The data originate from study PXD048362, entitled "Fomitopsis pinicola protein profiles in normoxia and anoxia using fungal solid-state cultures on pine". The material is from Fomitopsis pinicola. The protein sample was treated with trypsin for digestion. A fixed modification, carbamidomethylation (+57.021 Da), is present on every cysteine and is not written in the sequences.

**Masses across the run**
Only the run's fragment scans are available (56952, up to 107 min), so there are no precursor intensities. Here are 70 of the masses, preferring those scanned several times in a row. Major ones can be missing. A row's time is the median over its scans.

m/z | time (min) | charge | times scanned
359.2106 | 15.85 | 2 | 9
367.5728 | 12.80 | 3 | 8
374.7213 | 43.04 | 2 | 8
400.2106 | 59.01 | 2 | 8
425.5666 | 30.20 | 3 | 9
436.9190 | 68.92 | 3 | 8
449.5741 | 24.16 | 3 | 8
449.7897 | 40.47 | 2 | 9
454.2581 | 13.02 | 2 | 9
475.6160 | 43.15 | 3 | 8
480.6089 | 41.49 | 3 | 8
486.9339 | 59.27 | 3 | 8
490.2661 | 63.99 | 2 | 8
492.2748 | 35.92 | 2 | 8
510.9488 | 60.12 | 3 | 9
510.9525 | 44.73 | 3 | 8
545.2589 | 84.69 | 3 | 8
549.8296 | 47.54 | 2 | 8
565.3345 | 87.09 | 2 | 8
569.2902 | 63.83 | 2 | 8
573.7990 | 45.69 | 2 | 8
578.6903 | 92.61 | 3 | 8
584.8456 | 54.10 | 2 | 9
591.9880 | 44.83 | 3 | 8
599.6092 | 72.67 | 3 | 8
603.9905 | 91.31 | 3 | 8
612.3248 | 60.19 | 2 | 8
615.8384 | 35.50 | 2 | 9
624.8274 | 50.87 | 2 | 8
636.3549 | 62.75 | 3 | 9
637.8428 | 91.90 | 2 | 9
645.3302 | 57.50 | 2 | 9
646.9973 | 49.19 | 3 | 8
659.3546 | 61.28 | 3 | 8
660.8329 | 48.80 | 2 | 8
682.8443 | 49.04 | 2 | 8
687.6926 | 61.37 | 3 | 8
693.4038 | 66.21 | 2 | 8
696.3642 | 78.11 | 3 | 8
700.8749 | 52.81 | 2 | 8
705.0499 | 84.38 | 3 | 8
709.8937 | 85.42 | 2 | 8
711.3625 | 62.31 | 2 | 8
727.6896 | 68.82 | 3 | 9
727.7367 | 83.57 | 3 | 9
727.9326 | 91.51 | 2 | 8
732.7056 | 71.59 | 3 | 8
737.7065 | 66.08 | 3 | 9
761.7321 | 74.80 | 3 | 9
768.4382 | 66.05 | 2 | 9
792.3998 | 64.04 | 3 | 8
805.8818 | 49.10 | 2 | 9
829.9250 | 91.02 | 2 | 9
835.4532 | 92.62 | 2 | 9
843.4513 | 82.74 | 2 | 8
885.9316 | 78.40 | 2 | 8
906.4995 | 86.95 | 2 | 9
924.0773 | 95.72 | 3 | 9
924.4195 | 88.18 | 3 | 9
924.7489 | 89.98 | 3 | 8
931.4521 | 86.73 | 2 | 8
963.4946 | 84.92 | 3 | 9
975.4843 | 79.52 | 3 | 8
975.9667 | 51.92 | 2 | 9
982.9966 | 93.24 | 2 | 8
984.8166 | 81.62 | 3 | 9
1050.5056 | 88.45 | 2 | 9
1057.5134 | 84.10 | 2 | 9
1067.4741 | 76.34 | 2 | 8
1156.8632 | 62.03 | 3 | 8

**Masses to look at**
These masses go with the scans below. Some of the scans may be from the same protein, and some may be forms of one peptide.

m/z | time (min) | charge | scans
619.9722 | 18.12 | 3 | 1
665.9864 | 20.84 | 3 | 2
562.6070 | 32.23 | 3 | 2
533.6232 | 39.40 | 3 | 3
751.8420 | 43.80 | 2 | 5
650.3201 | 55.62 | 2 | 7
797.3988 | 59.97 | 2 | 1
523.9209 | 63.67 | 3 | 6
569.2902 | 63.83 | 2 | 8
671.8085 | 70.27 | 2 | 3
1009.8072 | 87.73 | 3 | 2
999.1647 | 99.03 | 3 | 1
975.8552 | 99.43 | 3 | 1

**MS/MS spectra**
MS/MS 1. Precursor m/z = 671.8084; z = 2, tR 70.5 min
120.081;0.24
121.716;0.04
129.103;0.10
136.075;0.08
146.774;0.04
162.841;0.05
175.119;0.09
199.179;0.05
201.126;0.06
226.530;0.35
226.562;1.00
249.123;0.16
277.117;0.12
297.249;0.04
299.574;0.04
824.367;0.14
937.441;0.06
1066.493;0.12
Call: FEELCNDLFR (prob. 0.90)
From: Transcriptional coregulator SSA1 (FOMPIDRAFT_1021155, S8ET35, Fomitopsis schrenkii)
Fragment assignments: 120.081 F immonium | 175.119 y1 | 249.123 a2 | 277.117 b2 | 824.367 y6 | 1066.493 y8

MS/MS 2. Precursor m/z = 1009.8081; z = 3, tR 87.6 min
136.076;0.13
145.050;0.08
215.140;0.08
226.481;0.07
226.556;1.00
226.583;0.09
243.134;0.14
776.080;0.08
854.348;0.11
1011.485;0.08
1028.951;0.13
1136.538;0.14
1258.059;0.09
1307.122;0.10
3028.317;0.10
Call: LETAVNETISWLDSAQEASKEEYEER (prob. 0.60)
From: Transcriptional coregulator SSA1 (FOMPIDRAFT_1021155, S8ET35, Fomitopsis schrenkii), if the peptide is right
Fragment assignments: 136.076 Y immonium | 215.140 a2 | 243.134 b2 | 854.348 y6 | 1028.951 y17++ | 1307.122 y22++

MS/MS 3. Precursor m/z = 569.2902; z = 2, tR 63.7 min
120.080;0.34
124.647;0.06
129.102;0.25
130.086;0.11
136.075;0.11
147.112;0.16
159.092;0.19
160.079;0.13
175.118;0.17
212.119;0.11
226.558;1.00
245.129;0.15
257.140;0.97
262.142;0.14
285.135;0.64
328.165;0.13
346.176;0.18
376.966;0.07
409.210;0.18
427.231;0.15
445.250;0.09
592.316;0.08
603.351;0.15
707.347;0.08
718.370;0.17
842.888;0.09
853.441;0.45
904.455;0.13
Call: HFPFTVFDK (prob. 0.99)
From: Transcriptional coregulator SSA1 (FOMPIDRAFT_1021155, S8ET35, Fomitopsis schrenkii)
Fragment assignments: 120.080 F immonium | 129.102 y1-H2O | 130.086 y1-NH3 | 147.112 y1 | 245.129 internal-FP | 257.140 a2 | 262.142 y2 | 285.135 b2 | 328.165 internal-PFT-H2O | 346.176 internal-PFT | 409.210 y3 | 427.231 y7++ | 592.316 internal-PFTVF | 707.347 internal-PFTVFD | 853.441 y7

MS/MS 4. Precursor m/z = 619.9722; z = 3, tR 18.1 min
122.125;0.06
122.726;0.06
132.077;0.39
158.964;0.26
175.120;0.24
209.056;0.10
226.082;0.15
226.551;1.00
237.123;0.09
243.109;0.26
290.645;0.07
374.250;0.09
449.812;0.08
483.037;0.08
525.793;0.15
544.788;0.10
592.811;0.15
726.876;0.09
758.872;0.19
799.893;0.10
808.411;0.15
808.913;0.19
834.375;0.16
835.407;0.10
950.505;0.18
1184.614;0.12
Call: NQVAM[Oxidation]NPHNTVFDAKR (prob. 0.90)
From: Transcriptional coregulator SSA1 (FOMPIDRAFT_1021155, S8ET35, Fomitopsis schrenkii)
Fragment assignments: 175.120 y1 | 226.082 b2-NH3 | 243.109 b2 | 374.250 y3 | 592.811 y10++ | 726.876 y13-CH4SO++ | 758.872 y13++ | 799.893 y14-NH3++ | 808.411 y14++ | 808.913 y14++ isotope | 950.505 y8 | 1184.614 y10

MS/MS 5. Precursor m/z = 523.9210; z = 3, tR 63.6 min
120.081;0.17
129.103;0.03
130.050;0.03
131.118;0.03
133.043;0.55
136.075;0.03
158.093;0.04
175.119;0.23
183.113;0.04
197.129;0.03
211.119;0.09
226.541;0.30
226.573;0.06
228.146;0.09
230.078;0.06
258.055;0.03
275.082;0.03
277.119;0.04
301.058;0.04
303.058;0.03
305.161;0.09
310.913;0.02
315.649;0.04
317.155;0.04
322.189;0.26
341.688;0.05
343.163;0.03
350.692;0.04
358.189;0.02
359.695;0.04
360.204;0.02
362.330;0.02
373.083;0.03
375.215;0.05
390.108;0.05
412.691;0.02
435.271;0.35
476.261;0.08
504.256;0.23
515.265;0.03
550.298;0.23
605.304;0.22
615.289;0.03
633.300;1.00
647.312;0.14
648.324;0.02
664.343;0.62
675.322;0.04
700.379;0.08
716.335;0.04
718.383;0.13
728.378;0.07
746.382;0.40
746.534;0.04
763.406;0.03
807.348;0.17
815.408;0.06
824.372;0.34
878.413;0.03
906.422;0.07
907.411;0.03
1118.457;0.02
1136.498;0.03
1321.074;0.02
Relative to scan 1, the neutral mass is about 227.14 Da heavier. Shared peaks include that scan's y1 and y6. Moved by the same mass: scan 1's b2 to 504.256 (b4 here).
Call: ARFEELCNDLFR (prob. 0.99)
From: Transcriptional coregulator SSA1 (FOMPIDRAFT_1021155, S8ET35, Fomitopsis schrenkii)
Fragment assignments: 120.081 F immonium | 133.043 C(cam) immonium | 158.093 y1-NH3 | 175.119 y1 | 211.119 b2-NH3 | 228.146 b2 | 230.078 internal-ND | 275.082 internal-CN | 277.119 internal-FE | 305.161 y2-NH3 | 317.155 b5++ | 322.189 y2 | 343.163 internal-NDL | 358.189 b3-NH3 | 375.215 b3 | 390.108 internal-CND | 412.691 y6++ | 435.271 y3 | 476.261 a4 | 504.256 b4 | 550.298 y4 | 605.304 a5 | 615.289 b5-H2O | 633.300 b5 | 647.312 y5-NH3 | 664.343 y5 | 728.378 b6-H2O | 746.382 b6 | 807.348 y6-NH3 | 824.372 y6 | 906.422 b7 | 1118.457 b9-NH3

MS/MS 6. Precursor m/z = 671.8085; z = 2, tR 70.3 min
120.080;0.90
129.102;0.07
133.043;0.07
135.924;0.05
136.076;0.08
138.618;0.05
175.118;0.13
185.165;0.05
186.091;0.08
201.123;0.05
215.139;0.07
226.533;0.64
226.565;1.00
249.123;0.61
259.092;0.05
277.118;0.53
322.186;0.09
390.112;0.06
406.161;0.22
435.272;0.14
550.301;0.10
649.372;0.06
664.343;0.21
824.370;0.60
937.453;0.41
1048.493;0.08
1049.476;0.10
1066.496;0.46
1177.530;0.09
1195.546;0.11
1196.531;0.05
The same precursor as scan 1 and at about the same time. Recurring here: scan 1's b2, y1, y6 and y8.
Call: FEELCNDLFR (prob. 0.99)
From: Transcriptional coregulator SSA1 (FOMPIDRAFT_1021155, S8ET35, Fomitopsis schrenkii)
Fragment assignments: 120.080 F immonium | 133.043 C(cam) immonium | 175.118 y1 | 249.123 a2 | 259.092 internal-EE | 277.118 b2 | 322.186 y2 | 406.161 b3 | 435.272 y3 | 550.301 y4 | 664.343 y5 | 824.370 y6 | 937.453 y7 | 1048.493 y8-H2O | 1049.476 y8-NH3 | 1066.496 y8 | 1177.530 y9-H2O | 1195.546 y9

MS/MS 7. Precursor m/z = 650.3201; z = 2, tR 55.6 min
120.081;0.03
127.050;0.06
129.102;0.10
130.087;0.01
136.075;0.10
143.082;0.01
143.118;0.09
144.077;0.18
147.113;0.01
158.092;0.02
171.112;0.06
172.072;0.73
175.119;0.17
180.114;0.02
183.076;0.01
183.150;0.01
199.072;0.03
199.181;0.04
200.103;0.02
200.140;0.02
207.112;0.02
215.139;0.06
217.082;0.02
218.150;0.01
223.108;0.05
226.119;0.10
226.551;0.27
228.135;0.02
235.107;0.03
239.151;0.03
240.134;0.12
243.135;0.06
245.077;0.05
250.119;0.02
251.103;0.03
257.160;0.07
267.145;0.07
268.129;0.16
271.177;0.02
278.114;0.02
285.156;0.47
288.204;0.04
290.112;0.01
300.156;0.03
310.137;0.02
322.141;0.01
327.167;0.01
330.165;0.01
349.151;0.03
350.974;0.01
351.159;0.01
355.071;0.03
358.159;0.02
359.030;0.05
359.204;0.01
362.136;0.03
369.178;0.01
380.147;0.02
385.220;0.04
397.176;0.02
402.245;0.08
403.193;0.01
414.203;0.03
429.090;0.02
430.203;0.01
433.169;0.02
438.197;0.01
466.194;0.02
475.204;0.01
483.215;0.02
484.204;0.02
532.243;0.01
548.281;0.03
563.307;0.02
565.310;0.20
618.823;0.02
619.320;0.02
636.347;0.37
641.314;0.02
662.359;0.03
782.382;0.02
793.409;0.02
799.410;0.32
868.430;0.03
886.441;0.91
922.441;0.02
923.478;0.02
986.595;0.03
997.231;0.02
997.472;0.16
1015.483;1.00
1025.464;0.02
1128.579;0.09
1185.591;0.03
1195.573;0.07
Call: NGLESYAYNLR (prob. 0.99)
From: Transcriptional coregulator SSA1 (FOMPIDRAFT_1021155, S8ET35, Fomitopsis schrenkii)
Fragment assignments: 136.075 Y immonium | 143.118 internal-GL-CO | 144.077 a2 | 158.092 y1-NH3 | 171.112 internal-GL | 172.072 b2 | 175.119 y1 | 199.072 internal-ES-H2O | 200.140 internal-NL-CO | 207.112 internal-YA-CO | 215.139 internal-LE-CO | 217.082 internal-ES | 223.108 internal-SY-CO | 228.135 internal-NL | 235.107 internal-YA | 243.135 internal-LE | 250.119 internal-YN-CO | 251.103 internal-SY | 257.160 a3 | 267.145 b3-H2O | 268.129 b3-NH3 | 271.177 y2-NH3 | 278.114 internal-YN | 285.156 b3 | 288.204 y2 | 300.156 internal-GLE | 322.141 internal-SYA | 330.165 internal-LES | 349.151 internal-AYN | 362.136 internal-ESY-H2O | 380.147 internal-ESY | 385.220 y3-NH3 | 397.176 b4-NH3 | 402.245 y3 | 414.203 b4 | 483.215 b5-H2O | 484.204 b5-NH3 | 548.281 y4-NH3 | 565.310 y4 | 619.320 y5-NH3 | 636.347 y5 | 641.314 p-H2O++ | 782.382 y6-NH3 | 799.410 y6 | 868.430 y7-H2O | 886.441 y7 | 997.472 y8-H2O | 1015.483 y8 | 1128.579 y9 | 1185.591 y10

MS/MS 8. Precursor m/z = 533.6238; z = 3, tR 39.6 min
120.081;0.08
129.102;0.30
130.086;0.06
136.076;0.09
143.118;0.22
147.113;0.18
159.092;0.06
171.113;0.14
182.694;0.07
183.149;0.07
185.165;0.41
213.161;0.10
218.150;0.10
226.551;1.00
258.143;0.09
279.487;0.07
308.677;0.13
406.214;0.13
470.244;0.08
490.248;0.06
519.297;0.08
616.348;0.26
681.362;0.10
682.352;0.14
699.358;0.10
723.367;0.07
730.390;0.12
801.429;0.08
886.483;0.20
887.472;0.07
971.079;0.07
Call: QKELEAVANPIMQK (prob. 0.99)
From: Transcriptional coregulator SSA1 (FOMPIDRAFT_1021155, S8ET35, Fomitopsis schrenkii)
Fragment assignments: 129.102 y1-H2O | 130.086 y1-NH3 | 147.113 y1 | 258.143 y2-NH3 | 308.677 y5++ | 406.214 y3 | 470.244 internal-PIMQ | 519.297 y4 | 616.348 y5 | 681.362 b6-H2O | 730.390 y6 | 801.429 y7

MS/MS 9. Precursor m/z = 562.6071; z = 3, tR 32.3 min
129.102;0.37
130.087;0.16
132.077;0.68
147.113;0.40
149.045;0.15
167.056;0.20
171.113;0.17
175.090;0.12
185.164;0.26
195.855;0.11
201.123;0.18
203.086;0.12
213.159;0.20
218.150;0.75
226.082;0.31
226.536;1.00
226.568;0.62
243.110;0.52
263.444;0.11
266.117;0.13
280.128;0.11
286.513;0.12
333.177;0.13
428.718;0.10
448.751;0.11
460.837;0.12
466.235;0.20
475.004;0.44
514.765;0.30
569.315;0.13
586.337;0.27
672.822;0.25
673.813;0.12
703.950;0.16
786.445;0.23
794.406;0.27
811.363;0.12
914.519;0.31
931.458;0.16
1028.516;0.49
Call: NQVAMNPHNTVFDAK (prob. 0.99)
From: Transcriptional coregulator SSA1 (FOMPIDRAFT_1021155, S8ET35, Fomitopsis schrenkii)
Fragment assignments: 129.102 y1-H2O | 130.087 y1-NH3 | 147.113 y1 | 201.123 y2-NH3 | 218.150 y2 | 226.082 b2-NH3 | 243.110 b2 | 333.177 y3 | 466.235 y8++ | 514.765 y9++ | 672.822 y12++ | 794.406 y7 | 931.458 y8 | 1028.516 y9

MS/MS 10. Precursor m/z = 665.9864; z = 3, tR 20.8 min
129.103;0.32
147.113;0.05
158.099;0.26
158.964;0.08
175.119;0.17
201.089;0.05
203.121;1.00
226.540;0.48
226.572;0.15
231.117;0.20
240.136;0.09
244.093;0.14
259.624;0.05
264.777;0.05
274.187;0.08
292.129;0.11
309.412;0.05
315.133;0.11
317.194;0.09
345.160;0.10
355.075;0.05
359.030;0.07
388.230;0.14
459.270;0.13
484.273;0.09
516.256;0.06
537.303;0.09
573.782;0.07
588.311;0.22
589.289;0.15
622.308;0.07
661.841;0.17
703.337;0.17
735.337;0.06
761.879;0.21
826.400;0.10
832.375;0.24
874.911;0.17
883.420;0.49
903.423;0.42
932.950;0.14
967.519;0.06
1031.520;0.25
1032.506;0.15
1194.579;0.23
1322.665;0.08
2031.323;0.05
Call: MVNEAEKYKAEDEAAAAR (prob. 0.99)
From: Transcriptional coregulator SSA1 (FOMPIDRAFT_1021155, S8ET35, Fomitopsis schrenkii)
Fragment assignments: 175.119 y1 | 201.089 internal-EA | 203.121 a2 | 231.117 b2 | 244.093 internal-NE | 315.133 internal-NEA | 317.194 y3 | 345.160 b3 | 388.230 y4 | 459.270 y5 | 516.256 y10++ | 573.782 b10-H2O++ | 588.311 y6 | 622.308 y17+++ | 661.841 y12++ | 703.337 y7 | 761.879 y14++ | 826.400 y15++ | 832.375 y8 | 874.911 y16-NH3++ | 883.420 y16++ | 903.423 y9 | 932.950 y17++ | 1031.520 y10 | 1194.579 y11 | 1322.665 y12

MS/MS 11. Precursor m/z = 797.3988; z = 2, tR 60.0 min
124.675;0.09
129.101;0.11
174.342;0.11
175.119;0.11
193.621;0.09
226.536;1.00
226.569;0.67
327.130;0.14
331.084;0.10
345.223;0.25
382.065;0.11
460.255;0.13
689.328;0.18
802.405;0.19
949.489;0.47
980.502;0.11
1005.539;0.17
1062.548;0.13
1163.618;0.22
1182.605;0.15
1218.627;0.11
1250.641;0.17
Call: QGGTSTIFINDDGLR (prob. 0.99)
From: Uncharacterized protein (FOMPIDRAFT_1024747, S8E055, Fomitopsis schrenkii)
Fragment assignments: 175.119 y1 | 327.130 b4-NH3 | 345.223 y3 | 460.255 y4 | 689.328 y6 | 802.405 y7 | 949.489 y8 | 1062.548 y9 | 1163.618 y10 | 1250.641 y11

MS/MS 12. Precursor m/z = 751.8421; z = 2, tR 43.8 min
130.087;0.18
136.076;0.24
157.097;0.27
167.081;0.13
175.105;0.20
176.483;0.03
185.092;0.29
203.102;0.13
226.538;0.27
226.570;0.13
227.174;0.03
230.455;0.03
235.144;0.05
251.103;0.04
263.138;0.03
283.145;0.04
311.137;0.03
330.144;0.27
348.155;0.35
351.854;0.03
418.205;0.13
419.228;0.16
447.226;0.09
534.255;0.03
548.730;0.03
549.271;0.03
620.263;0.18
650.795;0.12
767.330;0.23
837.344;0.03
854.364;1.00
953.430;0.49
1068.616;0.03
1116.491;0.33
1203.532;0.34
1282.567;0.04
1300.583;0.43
Call: TTPSYVSFSDNER (prob. 0.99)
From: Transcriptional coregulator SSA1 (FOMPIDRAFT_1021155, S8ET35, Fomitopsis schrenkii)
Fragment assignments: 136.076 Y immonium | 175.105 a2 | 185.092 b2-H2O | 203.102 b2 | 235.144 internal-YV-CO | 251.103 internal-SY | 263.138 internal-YV | 330.144 internal-PSY-H2O | 348.155 internal-PSY | 418.205 y3 | 447.226 internal-PSYV | 534.255 internal-PSYVS | 620.263 y5 | 650.795 y11++ | 767.330 y6 | 837.344 y7-NH3 | 854.364 y7 | 953.430 y8 | 1116.491 y9 | 1203.532 y10 | 1282.567 y11-H2O | 1300.583 y11

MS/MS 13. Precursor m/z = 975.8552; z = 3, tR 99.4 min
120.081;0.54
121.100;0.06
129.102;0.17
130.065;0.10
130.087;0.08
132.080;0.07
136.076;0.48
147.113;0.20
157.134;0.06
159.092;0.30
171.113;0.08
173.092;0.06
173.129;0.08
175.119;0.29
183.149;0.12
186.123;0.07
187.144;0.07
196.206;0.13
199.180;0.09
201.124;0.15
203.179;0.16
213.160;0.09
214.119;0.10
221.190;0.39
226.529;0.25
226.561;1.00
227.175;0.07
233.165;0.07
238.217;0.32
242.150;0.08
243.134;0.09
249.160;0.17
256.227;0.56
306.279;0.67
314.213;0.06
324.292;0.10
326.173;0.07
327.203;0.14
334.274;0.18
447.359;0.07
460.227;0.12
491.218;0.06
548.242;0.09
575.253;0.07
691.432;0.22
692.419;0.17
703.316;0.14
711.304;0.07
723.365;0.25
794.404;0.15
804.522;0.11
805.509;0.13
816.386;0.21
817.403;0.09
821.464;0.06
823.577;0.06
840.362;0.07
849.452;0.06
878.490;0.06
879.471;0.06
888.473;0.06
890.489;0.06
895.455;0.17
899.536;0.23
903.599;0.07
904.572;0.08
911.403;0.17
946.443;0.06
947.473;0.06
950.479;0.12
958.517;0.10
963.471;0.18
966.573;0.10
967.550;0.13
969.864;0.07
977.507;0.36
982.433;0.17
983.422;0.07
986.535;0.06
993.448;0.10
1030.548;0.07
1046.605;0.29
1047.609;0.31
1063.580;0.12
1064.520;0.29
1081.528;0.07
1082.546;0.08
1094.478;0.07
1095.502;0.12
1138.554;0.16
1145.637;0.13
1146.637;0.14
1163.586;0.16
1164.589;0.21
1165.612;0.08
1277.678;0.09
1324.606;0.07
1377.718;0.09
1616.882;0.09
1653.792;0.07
Call: NVLIFDLGGGTFDVSLLTIEEGIFEVK (prob. 0.90)
From: Transcriptional coregulator SSA1 (FOMPIDRAFT_1021155, S8ET35, Fomitopsis schrenkii)
Fragment assignments: 120.081 F immonium | 129.102 y1-H2O | 130.087 y1-NH3 | 147.113 y1 | 186.123 a2 | 214.119 b2 | 327.203 b3 | 950.479 y8 | 969.864 p-H2O+++ | 986.535 b10 | 1063.580 y9 | 1277.678 y11

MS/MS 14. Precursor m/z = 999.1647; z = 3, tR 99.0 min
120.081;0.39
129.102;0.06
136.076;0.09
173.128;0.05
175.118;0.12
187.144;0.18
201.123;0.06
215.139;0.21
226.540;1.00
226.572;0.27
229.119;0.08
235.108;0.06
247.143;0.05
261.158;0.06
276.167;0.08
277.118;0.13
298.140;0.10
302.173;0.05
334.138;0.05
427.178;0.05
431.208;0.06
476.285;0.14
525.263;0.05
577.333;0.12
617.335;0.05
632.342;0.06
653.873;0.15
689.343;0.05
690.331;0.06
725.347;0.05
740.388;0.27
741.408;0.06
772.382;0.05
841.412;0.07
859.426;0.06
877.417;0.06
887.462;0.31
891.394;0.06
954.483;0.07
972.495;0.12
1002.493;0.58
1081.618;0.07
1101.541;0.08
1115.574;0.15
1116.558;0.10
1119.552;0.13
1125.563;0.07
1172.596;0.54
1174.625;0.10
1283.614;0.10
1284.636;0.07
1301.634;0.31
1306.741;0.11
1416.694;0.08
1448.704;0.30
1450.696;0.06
Call: TLSSATQTSIEIDSLFEGIDFYTSLTR (prob. 0.99)
From: Transcriptional coregulator SSA1 (FOMPIDRAFT_1021155, S8ET35, Fomitopsis schrenkii)
Fragment assignments: 120.081 F immonium | 136.076 Y immonium | 173.128 internal-LS-CO | 175.118 y1 | 187.144 a2 | 201.123 internal-LS | 215.139 b2 | 229.119 internal-ID | 261.158 internal-LF | 276.167 y2 | 277.118 internal-FE | 302.173 b3 | 334.138 internal-FEG | 476.285 y4 | 577.333 y5 | 689.343 b7 | 740.388 y6 | 772.382 b8-H2O | 859.426 b9-H2O | 877.417 b9 | 887.462 y7 | 972.495 b10-H2O | 1002.493 y8 | 1101.541 b11-H2O | 1115.574 y9 | 1119.552 b11 | 1172.596 y10 | 1283.614 y11-H2O | 1301.634 y11 | 1416.694 b14-H2O | 1448.704 y12

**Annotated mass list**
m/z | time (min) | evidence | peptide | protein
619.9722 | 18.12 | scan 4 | NQVAM[Oxidation]NPHNTVFDAKR | Transcriptional coregulator SSA1 (S8ET35)
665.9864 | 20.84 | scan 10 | MVNEAEKYKAEDEAAAAR | Transcriptional coregulator SSA1 (S8ET35)
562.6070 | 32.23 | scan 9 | NQVAMNPHNTVFDAK | Transcriptional coregulator SSA1 (S8ET35)
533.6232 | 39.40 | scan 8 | QKELEAVANPIMQK | Transcriptional coregulator SSA1 (S8ET35)
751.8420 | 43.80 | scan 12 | TTPSYVSFSDNER | Transcriptional coregulator SSA1 (S8ET35)
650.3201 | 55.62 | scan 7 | NGLESYAYNLR | Transcriptional coregulator SSA1 (S8ET35)
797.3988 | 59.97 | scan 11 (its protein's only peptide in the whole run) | QGGTSTIFINDDGLR | Uncharacterized protein (S8E055) (rests on one peptide)
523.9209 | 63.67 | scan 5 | ARFEELCNDLFR | Transcriptional coregulator SSA1 (S8ET35)
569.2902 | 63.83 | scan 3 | HFPFTVFDK | Transcriptional coregulator SSA1 (S8ET35)
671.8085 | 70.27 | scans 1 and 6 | FEELCNDLFR | Transcriptional coregulator SSA1 (S8ET35)
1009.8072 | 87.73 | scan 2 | LETAVNETISWLDSAQEASKEEYEER (uncertain) | Transcriptional coregulator SSA1 (S8ET35), if the peptide is right
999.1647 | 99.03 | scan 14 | TLSSATQTSIEIDSLFEGIDFYTSLTR | Transcriptional coregulator SSA1 (S8ET35)
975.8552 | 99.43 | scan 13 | NVLIFDLGGGTFDVSLLTIEEGIFEVK | Transcriptional coregulator SSA1 (S8ET35)

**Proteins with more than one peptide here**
- Scans 1, 3, 4, 5, 6, 7, 8, 9, 10, 12, 13 and 14: 11 peptides of Transcriptional coregulator SSA1 (FOMPIDRAFT_1021155, S8ET35, Fomitopsis schrenkii). These scans cover residues 36-48, 56-71, 88-96, 193-219, 272-310, 517-534, 539-549 and 595-608 of its 653 residues. Scan 2 may belong here too.